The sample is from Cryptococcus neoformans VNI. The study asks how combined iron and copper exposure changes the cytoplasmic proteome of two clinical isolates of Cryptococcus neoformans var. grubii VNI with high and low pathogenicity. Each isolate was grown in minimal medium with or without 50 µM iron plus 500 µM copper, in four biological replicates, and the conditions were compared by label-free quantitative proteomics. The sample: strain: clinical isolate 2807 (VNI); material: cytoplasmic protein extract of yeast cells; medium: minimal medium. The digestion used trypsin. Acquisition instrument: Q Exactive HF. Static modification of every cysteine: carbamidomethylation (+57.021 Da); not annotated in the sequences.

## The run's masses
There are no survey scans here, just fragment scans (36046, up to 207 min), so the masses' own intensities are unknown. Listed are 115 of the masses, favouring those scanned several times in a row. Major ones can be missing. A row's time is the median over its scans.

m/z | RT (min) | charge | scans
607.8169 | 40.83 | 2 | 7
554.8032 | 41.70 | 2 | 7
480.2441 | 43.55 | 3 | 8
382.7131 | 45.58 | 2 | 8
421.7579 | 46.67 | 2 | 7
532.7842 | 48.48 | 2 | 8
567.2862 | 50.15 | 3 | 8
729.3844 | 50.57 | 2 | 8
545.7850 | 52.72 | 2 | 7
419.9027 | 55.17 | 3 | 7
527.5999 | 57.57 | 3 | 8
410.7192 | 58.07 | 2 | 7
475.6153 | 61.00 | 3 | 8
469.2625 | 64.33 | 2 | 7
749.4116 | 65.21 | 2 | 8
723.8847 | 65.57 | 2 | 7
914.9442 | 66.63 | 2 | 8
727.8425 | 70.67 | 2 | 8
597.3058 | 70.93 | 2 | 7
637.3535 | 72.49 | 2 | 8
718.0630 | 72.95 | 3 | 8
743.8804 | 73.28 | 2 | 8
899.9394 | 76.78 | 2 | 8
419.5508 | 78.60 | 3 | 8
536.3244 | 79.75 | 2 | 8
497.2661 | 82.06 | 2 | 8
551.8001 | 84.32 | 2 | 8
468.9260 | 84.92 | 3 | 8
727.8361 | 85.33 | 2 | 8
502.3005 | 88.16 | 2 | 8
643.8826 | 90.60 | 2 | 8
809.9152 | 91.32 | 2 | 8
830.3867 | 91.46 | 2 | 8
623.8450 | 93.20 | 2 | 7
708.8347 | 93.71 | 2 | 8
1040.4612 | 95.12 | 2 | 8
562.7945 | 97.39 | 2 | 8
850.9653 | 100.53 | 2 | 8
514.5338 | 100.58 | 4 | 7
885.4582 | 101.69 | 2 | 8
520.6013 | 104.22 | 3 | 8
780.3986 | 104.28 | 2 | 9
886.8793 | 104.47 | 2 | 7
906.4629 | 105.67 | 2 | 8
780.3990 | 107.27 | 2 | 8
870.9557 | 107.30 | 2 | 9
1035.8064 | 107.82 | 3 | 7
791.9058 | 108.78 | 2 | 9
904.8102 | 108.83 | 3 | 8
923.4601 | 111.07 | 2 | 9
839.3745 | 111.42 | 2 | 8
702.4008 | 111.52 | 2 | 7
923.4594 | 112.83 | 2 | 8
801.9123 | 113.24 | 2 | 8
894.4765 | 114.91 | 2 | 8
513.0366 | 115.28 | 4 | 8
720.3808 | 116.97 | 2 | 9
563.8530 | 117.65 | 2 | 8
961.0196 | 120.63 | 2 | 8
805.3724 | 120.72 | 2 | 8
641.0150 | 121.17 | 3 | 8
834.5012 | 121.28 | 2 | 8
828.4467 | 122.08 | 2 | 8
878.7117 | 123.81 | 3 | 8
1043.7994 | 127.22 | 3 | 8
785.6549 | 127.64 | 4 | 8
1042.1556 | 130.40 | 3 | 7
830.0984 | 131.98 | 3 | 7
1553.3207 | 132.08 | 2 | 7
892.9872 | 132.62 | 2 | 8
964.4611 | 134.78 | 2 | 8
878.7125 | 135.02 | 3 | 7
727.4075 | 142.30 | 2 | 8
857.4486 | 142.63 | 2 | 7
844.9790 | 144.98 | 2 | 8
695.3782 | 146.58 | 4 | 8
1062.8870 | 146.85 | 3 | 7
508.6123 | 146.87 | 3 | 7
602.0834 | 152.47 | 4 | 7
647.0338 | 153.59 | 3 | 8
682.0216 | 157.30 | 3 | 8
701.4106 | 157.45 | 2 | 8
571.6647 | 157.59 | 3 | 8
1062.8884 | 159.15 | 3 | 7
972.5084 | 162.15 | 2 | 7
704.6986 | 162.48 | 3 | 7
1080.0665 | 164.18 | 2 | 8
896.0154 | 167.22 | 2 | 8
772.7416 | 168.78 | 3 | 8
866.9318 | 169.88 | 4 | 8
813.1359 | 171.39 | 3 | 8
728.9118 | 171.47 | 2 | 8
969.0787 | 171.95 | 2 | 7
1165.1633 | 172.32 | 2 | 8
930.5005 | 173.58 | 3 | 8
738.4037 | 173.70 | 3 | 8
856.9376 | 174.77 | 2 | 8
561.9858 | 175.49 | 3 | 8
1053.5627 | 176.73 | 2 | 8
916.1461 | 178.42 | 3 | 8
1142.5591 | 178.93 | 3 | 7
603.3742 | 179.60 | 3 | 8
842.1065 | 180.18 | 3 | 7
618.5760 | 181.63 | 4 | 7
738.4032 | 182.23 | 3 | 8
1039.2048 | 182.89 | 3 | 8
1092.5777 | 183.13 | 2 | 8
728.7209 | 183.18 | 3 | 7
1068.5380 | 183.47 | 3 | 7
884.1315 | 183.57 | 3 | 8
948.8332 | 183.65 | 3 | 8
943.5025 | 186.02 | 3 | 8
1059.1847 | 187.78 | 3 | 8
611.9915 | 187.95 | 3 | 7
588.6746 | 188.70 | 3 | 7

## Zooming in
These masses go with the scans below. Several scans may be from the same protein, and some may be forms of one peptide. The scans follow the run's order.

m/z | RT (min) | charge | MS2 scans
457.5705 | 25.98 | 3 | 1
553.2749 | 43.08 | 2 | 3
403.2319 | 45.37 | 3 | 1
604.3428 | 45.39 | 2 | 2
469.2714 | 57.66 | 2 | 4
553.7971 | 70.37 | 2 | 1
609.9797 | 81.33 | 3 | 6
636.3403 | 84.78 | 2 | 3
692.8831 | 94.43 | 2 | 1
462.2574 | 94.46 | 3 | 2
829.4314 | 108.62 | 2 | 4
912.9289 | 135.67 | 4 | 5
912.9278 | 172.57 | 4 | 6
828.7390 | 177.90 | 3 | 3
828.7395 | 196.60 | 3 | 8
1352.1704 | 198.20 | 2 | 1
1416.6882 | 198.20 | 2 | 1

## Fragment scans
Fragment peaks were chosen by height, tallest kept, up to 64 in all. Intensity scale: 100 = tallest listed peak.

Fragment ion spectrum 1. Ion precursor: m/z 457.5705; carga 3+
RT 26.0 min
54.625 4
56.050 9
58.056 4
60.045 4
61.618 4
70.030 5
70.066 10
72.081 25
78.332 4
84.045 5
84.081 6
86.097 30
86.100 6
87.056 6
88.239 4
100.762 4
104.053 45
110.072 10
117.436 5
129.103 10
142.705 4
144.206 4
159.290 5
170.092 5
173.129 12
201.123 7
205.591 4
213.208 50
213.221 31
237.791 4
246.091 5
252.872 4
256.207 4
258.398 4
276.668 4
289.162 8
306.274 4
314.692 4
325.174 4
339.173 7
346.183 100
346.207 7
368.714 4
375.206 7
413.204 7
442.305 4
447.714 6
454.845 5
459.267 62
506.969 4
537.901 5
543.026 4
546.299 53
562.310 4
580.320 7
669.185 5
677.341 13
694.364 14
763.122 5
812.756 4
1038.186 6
Assignments:
S immonium: 60.045
V immonium: 72.081
K-NH3 immonium: 84.081
L/I immonium: 86.097
N immonium: 87.056
M immonium: 104.053
H immonium: 110.072
internal SL-CO: 173.129
internal SL: 201.123
internal NM: 246.091
y3+: 289.162
y7++: 339.173
y4+: 346.183
b8++: 413.204
b9-H2O++: 447.714
y5+: 459.267
y6+: 546.299
b6-H2O+: 562.310
b6+: 580.320
y7+: 677.341
b7+: 694.364
Proposed sequence: HKGSVANMSLGGGR 90%
From: Cerevisin (CNAG_04625, J9W0L4)

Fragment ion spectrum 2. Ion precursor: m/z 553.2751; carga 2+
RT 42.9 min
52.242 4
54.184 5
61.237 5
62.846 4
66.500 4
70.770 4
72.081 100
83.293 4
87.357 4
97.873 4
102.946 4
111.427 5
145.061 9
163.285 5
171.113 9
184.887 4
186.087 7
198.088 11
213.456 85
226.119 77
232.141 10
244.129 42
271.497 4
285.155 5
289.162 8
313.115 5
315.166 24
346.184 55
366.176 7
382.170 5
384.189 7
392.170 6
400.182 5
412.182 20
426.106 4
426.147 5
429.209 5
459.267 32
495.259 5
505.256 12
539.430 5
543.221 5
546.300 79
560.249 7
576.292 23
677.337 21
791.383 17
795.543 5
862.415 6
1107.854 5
Against scan 1, this peptide measures about 265.15 Da lighter. The peaks in common include scan 1's y3+, y4+, y5+, y6+ and y7+. Moved by the same mass: that scan's b6+ to 315.166 (b4+ here), b7+ to 429.209 (b5+ here).
Assignments:
V immonium: 72.081
b2+: 145.061
internal VA: 171.113
internal AN: 186.087
b3-H2O+: 226.119
y2+: 232.141
b3+: 244.129
internal VAN: 285.155
y3+: 289.162
b4+: 315.166
y4+: 346.184
b5-NH3+: 412.182
b5+: 429.209
y5+: 459.267
b6-NH3+: 543.221
y6+: 546.300
b6+: 560.249
y7+: 677.337
y8+: 791.383
y9+: 862.415
Proposed sequence: GSVANMSLGGGR 99%
From: Cerevisin (CNAG_04625, J9W0L4)

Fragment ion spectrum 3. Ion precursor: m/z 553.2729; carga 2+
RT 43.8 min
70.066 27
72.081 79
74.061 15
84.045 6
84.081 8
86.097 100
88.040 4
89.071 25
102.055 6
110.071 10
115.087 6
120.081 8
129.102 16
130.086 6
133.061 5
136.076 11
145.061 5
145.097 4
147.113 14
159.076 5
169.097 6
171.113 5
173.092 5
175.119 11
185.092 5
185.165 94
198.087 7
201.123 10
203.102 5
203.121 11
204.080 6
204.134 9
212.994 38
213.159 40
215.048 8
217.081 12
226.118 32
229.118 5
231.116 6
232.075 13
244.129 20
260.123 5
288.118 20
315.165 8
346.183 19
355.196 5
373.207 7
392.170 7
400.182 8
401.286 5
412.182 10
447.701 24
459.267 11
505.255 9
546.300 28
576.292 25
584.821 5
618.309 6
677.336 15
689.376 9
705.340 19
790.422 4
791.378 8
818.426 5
The same precursor as scan 2. Shared peaks include that scan's b2+, b3+, b4+, y4+, y5+, y6+, y7+ and y8+.
Assignments:
V immonium: 72.081
L/I immonium: 86.097
b2+: 145.061
y1+: 175.119
b3-H2O+: 226.118
b3+: 244.129
b4+: 315.165
y4+: 346.183
b5-NH3+: 412.182
y5+: 459.267
y6+: 546.300
y7+: 677.336
y8+: 791.378
Proposed sequence: GSVANMSLGGGR 99%
From: Cerevisin (CNAG_04625, J9W0L4)

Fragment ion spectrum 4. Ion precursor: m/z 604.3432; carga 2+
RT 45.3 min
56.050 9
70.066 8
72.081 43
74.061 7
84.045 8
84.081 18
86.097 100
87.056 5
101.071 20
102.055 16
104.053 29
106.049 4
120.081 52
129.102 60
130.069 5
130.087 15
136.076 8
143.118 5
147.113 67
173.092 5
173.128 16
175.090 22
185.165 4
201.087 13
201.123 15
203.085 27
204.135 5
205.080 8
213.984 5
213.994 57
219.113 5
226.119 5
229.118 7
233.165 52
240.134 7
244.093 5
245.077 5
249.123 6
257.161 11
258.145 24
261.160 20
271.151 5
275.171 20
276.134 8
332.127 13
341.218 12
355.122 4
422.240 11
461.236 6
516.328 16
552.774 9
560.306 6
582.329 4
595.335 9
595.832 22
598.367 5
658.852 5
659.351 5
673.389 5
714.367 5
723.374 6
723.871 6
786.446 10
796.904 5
Assignments:
T immonium: 74.061
Q-NH3 immonium: 84.045
K-NH3 immonium: 84.081
L/I immonium: 86.097
a1+: 87.056
Q immonium: 101.071
F immonium: 120.081
y1-H2O+: 129.102
y1-NH3+: 130.087
y1+: 147.113
y2-H2O+: 257.161
y2-NH3+: 258.145
b2+: 271.151
y2+: 275.171
y3+: 422.240
precursor-H2O++: 595.335
precursor-NH3++: 595.832
b5+: 598.367
b7+: 786.446
Proposed sequence: NRLTLSTFQK 99%
From: Cerevisin (CNAG_04625, J9W0L4)

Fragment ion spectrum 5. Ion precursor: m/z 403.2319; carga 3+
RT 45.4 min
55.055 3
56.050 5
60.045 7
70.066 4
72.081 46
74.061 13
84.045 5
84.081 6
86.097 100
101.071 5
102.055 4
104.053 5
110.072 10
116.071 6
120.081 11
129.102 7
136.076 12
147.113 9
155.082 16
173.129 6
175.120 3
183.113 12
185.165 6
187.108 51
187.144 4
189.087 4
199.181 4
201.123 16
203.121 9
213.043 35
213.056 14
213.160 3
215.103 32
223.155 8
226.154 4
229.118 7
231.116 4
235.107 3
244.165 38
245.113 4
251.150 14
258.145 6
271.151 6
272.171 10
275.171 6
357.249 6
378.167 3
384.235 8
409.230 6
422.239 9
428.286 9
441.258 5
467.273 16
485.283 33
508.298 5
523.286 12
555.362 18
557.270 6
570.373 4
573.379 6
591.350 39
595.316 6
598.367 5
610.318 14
The same neutral mass as scan 4, in a different charge state and at about the same time. The peaks in common include that scan's b2+, b5+, y1+, y2+ and y3+.
Assignments:
S immonium: 60.045
y1++: 74.061
Q-NH3 immonium: 84.045
K-NH3 immonium: 84.081
L/I immonium: 86.097
Q immonium: 101.071
F immonium: 120.081
y1-H2O+: 129.102
y1+: 147.113
y2-NH3+: 258.145
b2+: 271.151
y2+: 275.171
b3+: 384.235
y3+: 422.239
b4-H2O+: 467.273
b4+: 485.283
y4+: 523.286
a5+: 570.373
b5+: 598.367
y5+: 610.318
Proposed sequence: NRLTLSTFQK 99%
From: Cerevisin (CNAG_04625, J9W0L4)

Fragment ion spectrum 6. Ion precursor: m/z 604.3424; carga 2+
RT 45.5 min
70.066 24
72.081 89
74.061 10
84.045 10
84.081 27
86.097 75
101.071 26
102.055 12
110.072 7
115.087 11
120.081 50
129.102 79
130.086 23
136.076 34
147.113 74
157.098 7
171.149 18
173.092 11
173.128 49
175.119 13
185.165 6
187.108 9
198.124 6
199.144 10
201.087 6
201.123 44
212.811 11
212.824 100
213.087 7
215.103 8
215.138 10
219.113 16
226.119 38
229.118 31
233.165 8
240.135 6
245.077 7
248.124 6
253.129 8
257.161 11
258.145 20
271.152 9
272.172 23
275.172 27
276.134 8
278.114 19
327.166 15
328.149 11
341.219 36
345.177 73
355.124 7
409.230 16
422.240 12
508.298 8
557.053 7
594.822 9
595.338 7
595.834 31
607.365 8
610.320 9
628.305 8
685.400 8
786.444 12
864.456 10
The same precursor as scan 4 and at about the same time. Recurring here: scan 4's b2+, b7+, y1+, y2+ and y3+.
Assignments:
T immonium: 74.061
Q-NH3 immonium: 84.045
K-NH3 immonium: 84.081
L/I immonium: 86.097
Q immonium: 101.071
F immonium: 120.081
y1-H2O+: 129.102
y1-NH3+: 130.086
y1+: 147.113
y2-H2O+: 257.161
y2-NH3+: 258.145
b2+: 271.152
y2+: 275.172
y3+: 422.240
precursor-H2O++: 595.338
precursor-NH3++: 595.834
y5+: 610.320
b6+: 685.400
b7+: 786.444
Proposed sequence: NRLTLSTFQK 99%
From: Cerevisin (CNAG_04625, J9W0L4)

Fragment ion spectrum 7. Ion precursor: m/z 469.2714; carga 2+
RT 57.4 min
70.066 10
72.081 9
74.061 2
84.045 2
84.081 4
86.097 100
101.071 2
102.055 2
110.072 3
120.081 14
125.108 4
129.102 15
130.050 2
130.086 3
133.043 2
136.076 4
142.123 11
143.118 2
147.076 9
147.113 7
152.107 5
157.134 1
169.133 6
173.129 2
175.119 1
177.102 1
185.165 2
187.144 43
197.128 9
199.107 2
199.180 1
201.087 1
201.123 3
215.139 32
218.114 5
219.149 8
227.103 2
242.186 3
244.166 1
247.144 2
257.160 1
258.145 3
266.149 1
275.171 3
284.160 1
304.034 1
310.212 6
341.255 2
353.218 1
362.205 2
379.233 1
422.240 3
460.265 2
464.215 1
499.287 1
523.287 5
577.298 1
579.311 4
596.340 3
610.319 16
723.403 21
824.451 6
Relative to scan 6, this peptide measures about 270.14 Da lighter. The peaks in common include that scan's y1+, y2+, y3+ and y5+.
Assignments:
T immonium: 74.061
Q-NH3 immonium: 84.045
K-NH3 immonium: 84.081
L/I immonium: 86.097
Q immonium: 101.071
F immonium: 120.081
y1-H2O+: 129.102
y1-NH3+: 130.086
y1+: 147.113
internal LS-CO: 173.129
a2+: 187.144
b2-H2O+: 197.128
internal LS: 201.123
b2+: 215.139
y2-H2O+: 257.160
y2-NH3+: 258.145
y2+: 275.171
b3-H2O+: 310.212
y6++: 362.205
y3+: 422.240
precursor-H2O++: 460.265
internal STFQ: 464.215
y4+: 523.287
y5+: 610.319
y6+: 723.403
y7+: 824.451
Proposed sequence: LTLSTFQK 99%
From: Cerevisin (CNAG_04625, J9W0L4)

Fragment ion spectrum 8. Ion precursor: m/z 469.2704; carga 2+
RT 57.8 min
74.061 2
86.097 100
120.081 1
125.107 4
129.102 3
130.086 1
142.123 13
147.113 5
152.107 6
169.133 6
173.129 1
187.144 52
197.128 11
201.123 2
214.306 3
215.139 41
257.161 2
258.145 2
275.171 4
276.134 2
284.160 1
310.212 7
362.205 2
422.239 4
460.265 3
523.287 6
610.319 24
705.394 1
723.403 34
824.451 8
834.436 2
The same precursor as scan 7 and at about the same time. Shared peaks include that scan's y1+, y2+, y3+, y4+, y5+, y6+, y6++ and y7+.
Assignments:
T immonium: 74.061
L/I immonium: 86.097
F immonium: 120.081
y1-H2O+: 129.102
y1-NH3+: 130.086
y1+: 147.113
internal LS-CO: 173.129
a2+: 187.144
b2-H2O+: 197.128
internal LS: 201.123
b2+: 215.139
y2-H2O+: 257.161
y2-NH3+: 258.145
y2+: 275.171
internal FQ: 276.134
b3-H2O+: 310.212
y6++: 362.205
y3+: 422.239
precursor-H2O++: 460.265
y4+: 523.287
y5+: 610.319
y6-H2O+: 705.394
y6+: 723.403
y7+: 824.451
Proposed sequence: LTLSTFQK 99%
From: Cerevisin (CNAG_04625, J9W0L4)

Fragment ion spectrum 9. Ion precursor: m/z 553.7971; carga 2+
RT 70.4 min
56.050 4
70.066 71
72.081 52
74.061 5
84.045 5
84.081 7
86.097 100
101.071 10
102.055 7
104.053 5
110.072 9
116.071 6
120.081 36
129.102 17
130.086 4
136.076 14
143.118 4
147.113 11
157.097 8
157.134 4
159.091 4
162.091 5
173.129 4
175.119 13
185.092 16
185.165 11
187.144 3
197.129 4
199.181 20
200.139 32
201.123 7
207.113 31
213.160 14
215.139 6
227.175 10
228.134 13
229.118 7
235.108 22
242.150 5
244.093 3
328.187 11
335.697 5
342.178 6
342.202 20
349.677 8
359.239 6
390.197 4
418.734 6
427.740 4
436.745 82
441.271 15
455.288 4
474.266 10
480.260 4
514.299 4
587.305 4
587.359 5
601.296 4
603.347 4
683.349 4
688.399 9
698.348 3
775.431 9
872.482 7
Assignments:
P immonium: 70.066
T immonium: 74.061
L/I immonium: 86.097
F immonium: 120.081
internal SP-CO: 157.097
y1+: 175.119
internal SP: 185.092
internal TL-CO: 187.144
internal TL-H2O: 197.129
internal LD-CO: 201.123
a2+: 207.113
internal TL: 215.139
internal LD: 229.118
b2+: 235.108
y6-H2O++: 335.697
y3+: 359.239
y8-H2O++: 427.740
y8++: 436.745
y4+: 474.266
y9++: 480.260
y6+: 688.399
y7+: 775.431
y8+: 872.482
Proposed sequence: FSPSTLDAIR 99%
From: Cerevisin (CNAG_04625, J9W0L4)

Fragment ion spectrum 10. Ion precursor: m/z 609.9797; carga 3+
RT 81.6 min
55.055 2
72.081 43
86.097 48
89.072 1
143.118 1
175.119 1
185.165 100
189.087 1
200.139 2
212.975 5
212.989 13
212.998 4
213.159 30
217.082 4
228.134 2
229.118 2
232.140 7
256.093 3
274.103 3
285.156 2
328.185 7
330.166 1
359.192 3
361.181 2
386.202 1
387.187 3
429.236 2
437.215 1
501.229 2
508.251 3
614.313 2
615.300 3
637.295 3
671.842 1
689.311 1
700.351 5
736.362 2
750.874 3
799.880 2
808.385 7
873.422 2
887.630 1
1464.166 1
Assignments:
V immonium: 72.081
L/I immonium: 86.097
y1+: 175.119
a2+: 185.165
internal DT-CO: 189.087
internal IN-CO: 200.139
b2+: 213.159
internal DT: 217.082
internal IN: 228.134
internal ID: 229.118
y2+: 232.140
internal DTG-H2O: 256.093
internal DTG: 274.103
internal GIN: 285.156
b3+: 328.185
internal IDT: 330.166
y3+: 361.181
internal TGIN: 386.202
internal IDTG: 387.187
b4+: 429.236
y7++: 437.215
y4+: 508.251
y10++: 615.300
y5+: 637.295
y11++: 671.842
y12++: 700.351
y6+: 736.362
y13++: 750.874
y14-NH3++: 799.880
y14++: 808.385
y7+: 873.422
Proposed sequence: VIDTGINIEHVEFEGR 99%
From: Cerevisin (CNAG_04625, J9W0L4)

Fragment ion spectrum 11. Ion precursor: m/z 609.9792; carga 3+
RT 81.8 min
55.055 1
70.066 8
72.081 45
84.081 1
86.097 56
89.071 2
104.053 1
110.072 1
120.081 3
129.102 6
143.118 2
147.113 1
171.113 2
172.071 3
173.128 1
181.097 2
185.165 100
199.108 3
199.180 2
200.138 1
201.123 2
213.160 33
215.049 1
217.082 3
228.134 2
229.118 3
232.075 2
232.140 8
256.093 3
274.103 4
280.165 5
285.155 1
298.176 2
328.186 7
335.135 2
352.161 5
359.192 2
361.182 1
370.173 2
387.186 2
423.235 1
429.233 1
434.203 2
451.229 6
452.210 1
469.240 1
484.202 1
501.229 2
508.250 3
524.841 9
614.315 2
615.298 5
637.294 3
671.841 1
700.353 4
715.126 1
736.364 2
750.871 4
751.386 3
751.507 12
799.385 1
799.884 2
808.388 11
The same precursor as scan 10 and at about the same time. Shared peaks include that scan's y4+, y5+, y6+, y10++, y11++, y12++, y13++ and y14++.
Assignments:
V immonium: 72.081
L/I immonium: 86.097
H immonium: 110.072
F immonium: 120.081
internal GI-CO: 143.118
internal GI: 171.113
y3++: 181.097
a2+: 185.165
internal IN-CO: 200.138
internal ID-CO: 201.123
b2+: 213.160
internal DT: 217.082
internal IN: 228.134
internal ID: 229.118
y2+: 232.140
internal DTG-H2O: 256.093
internal DTG: 274.103
internal GIN: 285.155
b3+: 328.186
y3+: 361.182
internal IDTG: 387.186
b4+: 429.233
y4+: 508.250
y10++: 615.298
y5+: 637.294
y11++: 671.841
y12++: 700.353
y6+: 736.364
y13++: 750.871
y14-H2O++: 799.385
y14-H2O++ 13C: 799.884
y14++: 808.388
Proposed sequence: VIDTGINIEHVEFEGR 99%
From: Cerevisin (CNAG_04625, J9W0L4)

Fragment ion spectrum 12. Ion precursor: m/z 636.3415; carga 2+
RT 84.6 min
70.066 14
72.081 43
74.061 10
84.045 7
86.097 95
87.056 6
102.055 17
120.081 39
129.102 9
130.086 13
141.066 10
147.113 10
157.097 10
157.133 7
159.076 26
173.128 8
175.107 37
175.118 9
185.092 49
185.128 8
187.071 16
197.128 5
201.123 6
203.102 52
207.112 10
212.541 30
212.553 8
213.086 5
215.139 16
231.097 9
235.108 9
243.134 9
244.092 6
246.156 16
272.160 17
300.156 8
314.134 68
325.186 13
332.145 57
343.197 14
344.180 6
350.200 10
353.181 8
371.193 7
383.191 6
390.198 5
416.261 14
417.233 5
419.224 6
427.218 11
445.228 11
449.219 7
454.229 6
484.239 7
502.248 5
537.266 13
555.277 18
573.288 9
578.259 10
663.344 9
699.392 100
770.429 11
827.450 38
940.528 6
Assignments:
P immonium: 70.066
a1+: 74.061
E-H2O immonium: 84.045
L/I immonium: 86.097
E immonium: 102.055
internal LA-CO: 157.133
a2+: 175.107
y1+: 175.118
b2-H2O+: 185.092
internal LA: 185.128
b2+: 203.102
internal TE-H2O: 213.086
internal EL-CO: 215.139
internal TE: 231.097
internal EL: 243.134
y2+: 246.156
internal ELG: 300.156
b3-H2O+: 314.134
b3+: 332.145
internal TEL: 344.180
y6++: 350.200
internal ELGA: 371.193
y4+: 416.261
a4+: 417.233
b4-H2O+: 427.218
b4+: 445.228
b5-H2O+: 484.239
b5+: 502.248
b6-H2O+: 555.277
b6+: 573.288
y6+: 699.392
y7+: 770.429
y8+: 827.450
y9+: 940.528
Proposed sequence: TTELGAPWGLAR 99%
From: Cerevisin (CNAG_04625, J9W0L4)

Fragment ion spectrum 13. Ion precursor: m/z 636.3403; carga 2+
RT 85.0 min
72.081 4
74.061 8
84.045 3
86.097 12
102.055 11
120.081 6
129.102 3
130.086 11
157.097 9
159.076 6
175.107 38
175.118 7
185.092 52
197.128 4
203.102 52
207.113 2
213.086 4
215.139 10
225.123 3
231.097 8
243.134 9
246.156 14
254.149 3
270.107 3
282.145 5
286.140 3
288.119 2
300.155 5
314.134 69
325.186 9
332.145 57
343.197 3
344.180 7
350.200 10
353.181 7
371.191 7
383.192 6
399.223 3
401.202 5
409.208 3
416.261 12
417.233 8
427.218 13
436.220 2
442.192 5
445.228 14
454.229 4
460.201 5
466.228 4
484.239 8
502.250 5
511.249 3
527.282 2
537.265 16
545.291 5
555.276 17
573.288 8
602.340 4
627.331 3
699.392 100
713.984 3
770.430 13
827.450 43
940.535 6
Same precursor as scan 12 and at about the same time. Shared peaks include that scan's y1+, y2+, y4+, y6+, y6++, y7+, y8+ and y9+.
Assignments:
a1+: 74.061
E-H2O immonium: 84.045
L/I immonium: 86.097
E immonium: 102.055
a2+: 175.107
y1+: 175.118
b2-H2O+: 185.092
b2+: 203.102
internal TE-H2O: 213.086
internal EL-CO: 215.139
internal EL-H2O: 225.123
internal TE: 231.097
internal EL: 243.134
y2+: 246.156
internal ELG-H2O: 282.145
internal ELG: 300.155
b3-H2O+: 314.134
b3+: 332.145
internal TEL: 344.180
y6++: 350.200
internal ELGA: 371.191
internal TELG: 401.202
y4+: 416.261
a4+: 417.233
b4-H2O+: 427.218
b4+: 445.228
b5-H2O+: 484.239
b5+: 502.250
a6+: 545.291
b6-H2O+: 555.276
b6+: 573.288
y5+: 602.340
precursor-H2O++: 627.331
y6+: 699.392
y7+: 770.430
y8+: 827.450
y9+: 940.535
Proposed sequence: TTELGAPWGLAR 99%
From: Cerevisin (CNAG_04625, J9W0L4)

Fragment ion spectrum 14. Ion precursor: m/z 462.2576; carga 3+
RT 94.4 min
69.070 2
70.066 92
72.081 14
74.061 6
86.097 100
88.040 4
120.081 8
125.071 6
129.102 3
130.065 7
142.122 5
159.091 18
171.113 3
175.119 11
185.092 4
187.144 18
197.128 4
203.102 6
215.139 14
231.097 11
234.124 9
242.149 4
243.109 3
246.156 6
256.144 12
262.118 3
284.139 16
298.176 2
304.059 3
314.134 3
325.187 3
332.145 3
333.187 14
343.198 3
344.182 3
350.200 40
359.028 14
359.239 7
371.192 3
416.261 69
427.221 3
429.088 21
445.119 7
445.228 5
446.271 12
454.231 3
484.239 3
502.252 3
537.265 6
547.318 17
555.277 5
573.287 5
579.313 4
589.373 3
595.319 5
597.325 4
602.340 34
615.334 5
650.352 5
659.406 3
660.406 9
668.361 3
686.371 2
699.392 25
Against scan 12, this peptide measures about 113.08 Da heavier. Recurring here: that scan's y1+, y2+, y4+, y6+ and y6++. Shifted by that mass: that scan's b3+ to 445.228 (b4+ here), b5+ to 615.334 (b6+ here), b6+ to 686.371 (b7+ here).
Assignments:
P immonium: 70.066
T immonium: 74.061
L/I immonium: 86.097
W immonium: 159.091
internal LG: 171.113
y1+: 175.119
internal TT-H2O: 185.092
a2+: 187.144
b2-H2O+: 197.128
internal TT: 203.102
b2+: 215.139
internal TE: 231.097
internal LGA: 242.149
y2+: 246.156
internal PW-CO: 256.144
internal PW: 284.139
b3-H2O+: 298.176
internal TTE-H2O: 314.134
internal TTE: 332.145
internal TEL: 344.182
y6++: 350.200
y3+: 359.239
internal ELGA: 371.192
y4+: 416.261
b4-H2O+: 427.221
b4+: 445.228
b6-H2O+: 597.325
y5+: 602.340
b6+: 615.334
b7-H2O+: 668.361
b7+: 686.371
y6+: 699.392
Proposed sequence: ITTELGAPWGLAR 98%
From: Cerevisin (CNAG_04625, J9W0L4)

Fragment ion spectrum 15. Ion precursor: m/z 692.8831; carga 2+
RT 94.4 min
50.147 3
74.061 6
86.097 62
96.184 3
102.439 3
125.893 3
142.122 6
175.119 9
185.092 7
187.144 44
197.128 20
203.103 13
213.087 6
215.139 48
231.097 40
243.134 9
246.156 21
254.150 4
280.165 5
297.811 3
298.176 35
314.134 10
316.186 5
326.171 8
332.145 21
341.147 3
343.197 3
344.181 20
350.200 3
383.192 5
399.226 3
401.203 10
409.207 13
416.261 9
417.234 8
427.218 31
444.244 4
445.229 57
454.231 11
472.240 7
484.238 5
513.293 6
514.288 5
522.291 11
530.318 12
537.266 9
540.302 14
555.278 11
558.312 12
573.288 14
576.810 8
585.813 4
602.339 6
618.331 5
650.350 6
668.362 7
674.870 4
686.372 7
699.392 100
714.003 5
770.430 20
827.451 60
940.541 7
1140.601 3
Same neutral mass as scan 14, at another charge and at about the same time. The peaks in common include that scan's b4+, b7+, y1+, y2+, y4+, y5+, y6+ and y6++.
Assignments:
T immonium: 74.061
L/I immonium: 86.097
y1+: 175.119
internal TT-H2O: 185.092
a2+: 187.144
b2-H2O+: 197.128
internal TT: 203.103
internal TE-H2O: 213.087
b2+: 215.139
internal TE: 231.097
internal EL: 243.134
y2+: 246.156
b3-H2O+: 298.176
internal TTE-H2O: 314.134
b3+: 316.186
internal TEL-H2O: 326.171
internal TTE: 332.145
internal TEL: 344.181
y6++: 350.200
internal TELG: 401.203
y4+: 416.261
a4+: 417.234
b4-H2O+: 427.218
b4+: 445.229
a5+: 530.318
b5-H2O+: 540.302
b5+: 558.312
y11-H2O++: 576.810
y11++: 585.813
y5+: 602.339
b7-H2O+: 668.362
b7+: 686.372
y6+: 699.392
y7+: 770.430
y8+: 827.451
y9+: 940.541
Proposed sequence: ITTELGAPWGLAR 99%
From: Cerevisin (CNAG_04625, J9W0L4)

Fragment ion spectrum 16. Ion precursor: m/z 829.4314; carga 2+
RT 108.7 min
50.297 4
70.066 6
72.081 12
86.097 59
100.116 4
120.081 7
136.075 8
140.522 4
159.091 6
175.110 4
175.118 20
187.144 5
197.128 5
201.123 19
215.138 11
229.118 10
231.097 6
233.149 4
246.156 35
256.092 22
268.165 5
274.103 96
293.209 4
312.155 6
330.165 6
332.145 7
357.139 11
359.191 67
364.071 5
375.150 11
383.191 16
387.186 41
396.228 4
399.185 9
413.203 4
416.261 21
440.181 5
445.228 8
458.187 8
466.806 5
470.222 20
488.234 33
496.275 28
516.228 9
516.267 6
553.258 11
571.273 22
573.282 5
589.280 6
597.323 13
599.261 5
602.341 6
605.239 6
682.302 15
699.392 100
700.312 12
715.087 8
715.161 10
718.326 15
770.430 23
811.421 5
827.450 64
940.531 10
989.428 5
Relative to scan 15, this peptide measures about 273.10 Da heavier. Shared peaks include scan 15's y1+, y2+, y4+, y5+, y6+, y7+, y8+ and y9+. Shifted by that mass: that scan's b2+ to 488.234 (b5+ here), b3+ to 589.280 (b6+ here), b4+ to 718.326 (b7+ here).
Assignments:
P immonium: 70.066
L/I immonium: 86.097
W immonium: 159.091
y1+: 175.118
internal IT-CO: 187.144
internal IT-H2O: 197.128
internal DI-CO: 201.123
internal IT: 215.138
internal DI: 229.118
internal TE: 231.097
y2+: 246.156
b3-H2O+: 256.092
b3+: 274.103
internal DIT-H2O: 312.155
internal DIT: 330.165
internal TTE: 332.145
a4+: 359.191
b4+: 387.186
y4+: 416.261
internal ITTE: 445.228
b5-H2O+: 470.222
b5+: 488.234
b6-H2O+: 571.273
b6+: 589.280
y5+: 602.341
y6+: 699.392
b7-H2O+: 700.312
b7+: 718.326
y7+: 770.430
y8+: 827.450
y9+: 940.531
Proposed sequence: ASDITTELGAPWGLAR 99%
From: Cerevisin (CNAG_04625, J9W0L4)

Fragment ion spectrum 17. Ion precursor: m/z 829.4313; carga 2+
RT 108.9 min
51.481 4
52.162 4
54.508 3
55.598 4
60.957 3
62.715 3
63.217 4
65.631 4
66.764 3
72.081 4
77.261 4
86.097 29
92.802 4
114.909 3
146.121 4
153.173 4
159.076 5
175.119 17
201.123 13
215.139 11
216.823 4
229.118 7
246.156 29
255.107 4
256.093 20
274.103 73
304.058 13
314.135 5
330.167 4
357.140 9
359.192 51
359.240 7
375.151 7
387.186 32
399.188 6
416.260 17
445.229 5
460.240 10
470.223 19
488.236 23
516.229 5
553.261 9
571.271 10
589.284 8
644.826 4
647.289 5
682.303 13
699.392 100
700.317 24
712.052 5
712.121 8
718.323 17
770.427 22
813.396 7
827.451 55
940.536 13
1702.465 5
Same precursor as scan 16 and at about the same time. The peaks in common include scan 16's b7+, y1+, y2+, y4+, y6+, y7+, y8+ and y9+.
Assignments:
L/I immonium: 86.097
b2+: 159.076
y1+: 175.119
internal DI-CO: 201.123
internal IT: 215.139
internal DI: 229.118
y2+: 246.156
b3-H2O+: 256.093
b3+: 274.103
internal DIT: 330.167
a4+: 359.192
y3+: 359.240
b4+: 387.186
y4+: 416.260
internal ITTE: 445.229
a5+: 460.240
b5-H2O+: 470.223
b5+: 488.236
b6-H2O+: 571.271
b6+: 589.284
y6+: 699.392
b7-H2O+: 700.317
b7+: 718.323
y7+: 770.427
b8-H2O+: 813.396
y8+: 827.451
y9+: 940.536
Proposed sequence: ASDITTELGAPWGLAR 99%
From: Cerevisin (CNAG_04625, J9W0L4)

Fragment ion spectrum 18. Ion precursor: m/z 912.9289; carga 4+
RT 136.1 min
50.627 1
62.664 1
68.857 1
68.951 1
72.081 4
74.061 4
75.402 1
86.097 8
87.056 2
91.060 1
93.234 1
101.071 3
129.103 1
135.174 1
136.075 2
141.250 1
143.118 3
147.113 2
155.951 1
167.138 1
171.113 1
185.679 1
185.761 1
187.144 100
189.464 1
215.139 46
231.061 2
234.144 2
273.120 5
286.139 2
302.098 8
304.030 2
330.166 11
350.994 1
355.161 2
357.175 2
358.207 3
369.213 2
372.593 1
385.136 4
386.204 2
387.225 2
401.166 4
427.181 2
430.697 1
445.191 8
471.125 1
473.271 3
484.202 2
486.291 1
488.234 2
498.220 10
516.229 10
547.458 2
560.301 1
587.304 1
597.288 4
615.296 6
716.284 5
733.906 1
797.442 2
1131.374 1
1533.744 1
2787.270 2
Assignments:
V immonium: 72.081
y1++: 74.061
L/I immonium: 86.097
N immonium: 87.056
y1-H2O+: 129.103
Y immonium: 136.075
internal AV-CO: 143.118
y1+: 147.113
internal AV: 171.113
a2+: 187.144
b2+: 215.139
internal DD: 231.061
y2+: 234.144
internal DAV: 286.139
internal DDA: 302.098
b3+: 330.166
internal AVDA: 357.175
y4-H2O+: 358.207
internal DDAV: 401.166
b4-H2O+: 427.181
b4+: 445.191
y5+: 473.271
a5+: 488.234
b5-H2O+: 498.220
b5+: 516.229
y6+: 560.301
a6+: 587.304
b6-H2O+: 597.288
b6+: 615.296
Proposed sequence: TLDDAVDAAVEAGLHFAVAAGNDNKDACNYSPAASK 90%
From: Cerevisin (CNAG_04625, J9W0L4)

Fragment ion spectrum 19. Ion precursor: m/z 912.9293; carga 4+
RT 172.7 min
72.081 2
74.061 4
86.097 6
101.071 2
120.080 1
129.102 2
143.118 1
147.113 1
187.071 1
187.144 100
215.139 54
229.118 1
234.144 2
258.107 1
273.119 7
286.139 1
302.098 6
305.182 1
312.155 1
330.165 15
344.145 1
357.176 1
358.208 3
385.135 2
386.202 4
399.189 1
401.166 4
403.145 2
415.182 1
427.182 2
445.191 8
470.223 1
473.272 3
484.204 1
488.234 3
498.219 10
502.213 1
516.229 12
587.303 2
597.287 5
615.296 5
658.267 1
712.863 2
The same precursor as scan 18, but 37 min later. Shared peaks include that scan's b3+, b4+, b5+, b6+, y1+, y1++, y2+ and y5+.
Assignments:
V immonium: 72.081
y1++: 74.061
L/I immonium: 86.097
F immonium: 120.080
y1-H2O+: 129.102
y1+: 147.113
internal DA: 187.071
a2+: 187.144
b2+: 215.139
internal LD: 229.118
y2+: 234.144
internal DAA: 258.107
internal DAV: 286.139
internal DDA: 302.098
y3+: 305.182
b3-H2O+: 312.155
b3+: 330.165
internal LDD: 344.145
internal AVDA: 357.176
y4-H2O+: 358.208
internal DDAV: 401.166
internal LDDA: 415.182
b4-H2O+: 427.182
b4+: 445.191
y5+: 473.272
a5+: 488.234
b5-H2O+: 498.219
b5+: 516.229
a6+: 587.303
b6-H2O+: 597.287
b6+: 615.296
Proposed sequence: TLDDAVDAAVEAGLHFAVAAGNDNKDACNYSPAASK 90%
From: Cerevisin (CNAG_04625, J9W0L4)

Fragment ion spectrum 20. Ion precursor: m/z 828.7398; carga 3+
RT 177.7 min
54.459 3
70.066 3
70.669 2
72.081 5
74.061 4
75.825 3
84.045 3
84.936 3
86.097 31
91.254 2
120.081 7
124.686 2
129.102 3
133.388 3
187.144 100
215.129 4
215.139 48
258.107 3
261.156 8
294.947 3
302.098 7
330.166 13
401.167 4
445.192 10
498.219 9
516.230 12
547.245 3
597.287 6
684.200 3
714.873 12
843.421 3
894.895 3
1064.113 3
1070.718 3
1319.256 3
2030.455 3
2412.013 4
Against scan 18, this peptide measures about 1164.49 Da lighter. Recurring here: scan 18's b2+, b3+, b4+, b5+ and y1++.
Assignments:
V immonium: 72.081
y1++: 74.061
E-H2O immonium: 84.045
L/I immonium: 86.097
F immonium: 120.081
y1-H2O+: 129.102
a2+: 187.144
b2+: 215.139
internal DAA: 258.107
y2+: 261.156
internal DDA: 302.098
b3+: 330.166
internal DDAV: 401.167
b4+: 445.192
b5-H2O+: 498.219
b5+: 516.230
y5+: 547.245
b6-H2O+: 597.287
Proposed sequence: TLDDAVDAAVEAGLHFAVAAGNDNK 90%
From: Cerevisin (CNAG_04625, J9W0L4)

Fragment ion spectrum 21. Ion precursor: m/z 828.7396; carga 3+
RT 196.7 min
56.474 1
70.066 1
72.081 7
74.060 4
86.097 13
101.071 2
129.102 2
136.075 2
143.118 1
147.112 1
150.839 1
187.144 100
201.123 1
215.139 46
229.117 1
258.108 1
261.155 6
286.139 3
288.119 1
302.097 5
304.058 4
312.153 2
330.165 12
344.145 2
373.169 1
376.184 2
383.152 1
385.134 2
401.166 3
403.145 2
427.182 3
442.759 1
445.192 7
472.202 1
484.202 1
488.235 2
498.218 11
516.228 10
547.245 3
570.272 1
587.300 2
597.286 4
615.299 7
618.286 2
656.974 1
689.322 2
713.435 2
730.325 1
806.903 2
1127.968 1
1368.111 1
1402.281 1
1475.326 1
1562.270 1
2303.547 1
Same precursor as scan 20, but 19 min later. Recurring here: scan 20's b2+, b3+, b4+, b5+, y1++, y2+ and y5+.
Assignments:
V immonium: 72.081
y1++: 74.060
L/I immonium: 86.097
y1-H2O+: 129.102
y1+: 147.112
a2+: 187.144
internal LD-CO: 201.123
b2+: 215.139
internal LD: 229.117
internal DAA: 258.108
y2+: 261.155
internal DAV: 286.139
internal DDA: 302.097
b3-H2O+: 312.153
b3+: 330.165
internal LDD: 344.145
y3+: 376.184
internal DDAV: 401.166
b4-H2O+: 427.182
b4+: 445.192
a5+: 488.235
b5-H2O+: 498.218
b5+: 516.228
y5+: 547.245
a6+: 587.300
b6-H2O+: 597.286
b6+: 615.299
y6+: 618.286
y7+: 689.322
b7+: 730.325
y16++: 806.903
Proposed sequence: TLDDAVDAAVEAGLHFAVAAGNDNK 99%
From: Cerevisin (CNAG_04625, J9W0L4)

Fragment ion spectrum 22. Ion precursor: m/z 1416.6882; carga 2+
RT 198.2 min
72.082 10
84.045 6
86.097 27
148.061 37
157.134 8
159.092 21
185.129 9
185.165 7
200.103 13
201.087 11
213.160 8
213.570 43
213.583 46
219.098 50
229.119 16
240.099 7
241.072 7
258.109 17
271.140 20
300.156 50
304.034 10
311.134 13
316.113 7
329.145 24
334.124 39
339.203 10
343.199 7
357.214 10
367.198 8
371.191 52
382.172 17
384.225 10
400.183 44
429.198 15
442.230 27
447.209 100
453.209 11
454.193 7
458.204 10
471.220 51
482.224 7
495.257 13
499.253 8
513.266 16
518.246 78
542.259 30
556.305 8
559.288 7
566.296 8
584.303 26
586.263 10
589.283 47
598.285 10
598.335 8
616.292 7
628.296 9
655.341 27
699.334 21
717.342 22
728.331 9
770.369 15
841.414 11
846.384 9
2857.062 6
Assignments:
V immonium: 72.082
E-H2O immonium: 84.045
L/I immonium: 86.097
y1+: 148.061
internal IA-CO: 157.134
W immonium: 159.092
internal IA: 185.129
a2+: 185.165
internal QA: 200.103
y2-H2O+: 201.087
b2+: 213.160
y2+: 219.098
internal ID: 229.119
internal EQ-H2O: 240.099
internal EQ: 258.109
internal QAA: 271.140
internal AID: 300.156
internal AEQ-H2O: 311.134
y3-H2O+: 316.113
internal AEQ: 329.145
y3+: 334.124
b4-H2O+: 339.203
b4+: 357.214
internal AAID: 371.191
internal QAAI: 384.225
internal AAEQ: 400.183
y4-H2O+: 429.198
y4+: 447.209
internal WAAE: 458.204
y5+: 518.246
y6+: 589.283
b7-NH3+: 598.285
y7-H2O+: 699.334
y7+: 717.342
y8+: 846.384
Proposed sequence: VLGSNGSGTMSDVIAGVLWAAEQAAIDAE 90%
From: Cerevisin (CNAG_04625, J9W0L4)

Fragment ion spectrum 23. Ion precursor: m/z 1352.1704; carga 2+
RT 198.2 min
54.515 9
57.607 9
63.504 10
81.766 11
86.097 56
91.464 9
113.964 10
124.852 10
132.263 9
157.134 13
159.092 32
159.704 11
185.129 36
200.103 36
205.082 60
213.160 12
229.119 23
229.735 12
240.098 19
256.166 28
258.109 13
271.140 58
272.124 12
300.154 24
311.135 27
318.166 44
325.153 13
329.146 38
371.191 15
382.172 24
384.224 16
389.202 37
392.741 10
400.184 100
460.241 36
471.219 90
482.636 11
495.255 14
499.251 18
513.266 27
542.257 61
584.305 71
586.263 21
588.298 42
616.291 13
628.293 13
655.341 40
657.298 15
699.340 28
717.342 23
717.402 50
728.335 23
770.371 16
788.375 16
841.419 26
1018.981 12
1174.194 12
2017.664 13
Compared with scan 22, this peptide measures about 129.04 Da lighter. The peaks in common include that scan's b2+. Shifted by that mass: scan 22's y3+ to 205.082 (y2+ here), y4+ to 318.166 (y3+ here), y5+ to 389.202 (y4+ here), y6+ to 460.241 (y5+ here), y7+ to 588.298 (y6+ here).
Assignments:
L/I immonium: 86.097
W immonium: 159.092
y2+: 205.082
b2+: 213.160
internal AAI: 256.166
internal QAA: 271.140
internal AAE: 272.124
y3-H2O+: 300.154
internal AEQ-H2O: 311.135
y3+: 318.166
internal AEQ: 329.146
y4-H2O+: 371.191
internal QAAI: 384.224
y4+: 389.202
internal AAEQ: 400.184
y5+: 460.241
y6+: 588.298
y7+: 717.342
y8-H2O+: 770.371
y8+: 788.375
Proposed sequence: VLGSNGSGTMSDVIAGVLWAAEQAAIDA 90%
From: Cerevisin (CNAG_04625, J9W0L4)

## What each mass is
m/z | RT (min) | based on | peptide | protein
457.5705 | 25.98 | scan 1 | HKGSVANMSLGGGR | Cerevisin (J9W0L4)
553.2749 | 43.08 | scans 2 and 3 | GSVANMSLGGGR | Cerevisin (J9W0L4)
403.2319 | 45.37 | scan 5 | NRLTLSTFQK | Cerevisin (J9W0L4)
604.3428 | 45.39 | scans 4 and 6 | NRLTLSTFQK | Cerevisin (J9W0L4)
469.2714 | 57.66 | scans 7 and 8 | LTLSTFQK | Cerevisin (J9W0L4)
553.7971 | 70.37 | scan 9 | FSPSTLDAIR | Cerevisin (J9W0L4)
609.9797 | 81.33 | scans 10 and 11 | VIDTGINIEHVEFEGR | Cerevisin (J9W0L4)
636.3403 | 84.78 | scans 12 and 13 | TTELGAPWGLAR | Cerevisin (J9W0L4)
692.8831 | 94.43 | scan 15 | ITTELGAPWGLAR | Cerevisin (J9W0L4)
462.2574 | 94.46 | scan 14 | ITTELGAPWGLAR | Cerevisin (J9W0L4)
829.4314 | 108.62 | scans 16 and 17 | ASDITTELGAPWGLAR | Cerevisin (J9W0L4)
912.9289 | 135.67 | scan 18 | TLDDAVDAAVEAGLHFAVAAGNDNKDACNYSPAASK | Cerevisin (J9W0L4)
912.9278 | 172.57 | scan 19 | TLDDAVDAAVEAGLHFAVAAGNDNKDACNYSPAASK | Cerevisin (J9W0L4)
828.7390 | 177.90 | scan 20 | TLDDAVDAAVEAGLHFAVAAGNDNK | Cerevisin (J9W0L4)
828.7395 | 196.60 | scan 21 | TLDDAVDAAVEAGLHFAVAAGNDNK | Cerevisin (J9W0L4)
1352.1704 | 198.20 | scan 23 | VLGSNGSGTMSDVIAGVLWAAEQAAIDA | Cerevisin (J9W0L4)
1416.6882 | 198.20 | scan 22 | VLGSNGSGTMSDVIAGVLWAAEQAAIDAE | Cerevisin (J9W0L4)

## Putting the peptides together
- Scans 1, 2, 3, 4, 5, 6, 7, 8, 9, 10, 11, 12, 13, 14, 15, 16, 17, 18, 19, 20, 21, 22 and 23: 13 peptides of Cerevisin (CNAG_04625, J9W0L4). These scans cover residues 107-116, 152-167, 172-181, 196-211, 256-284, 298-311 and 314-349 of its 515 residues.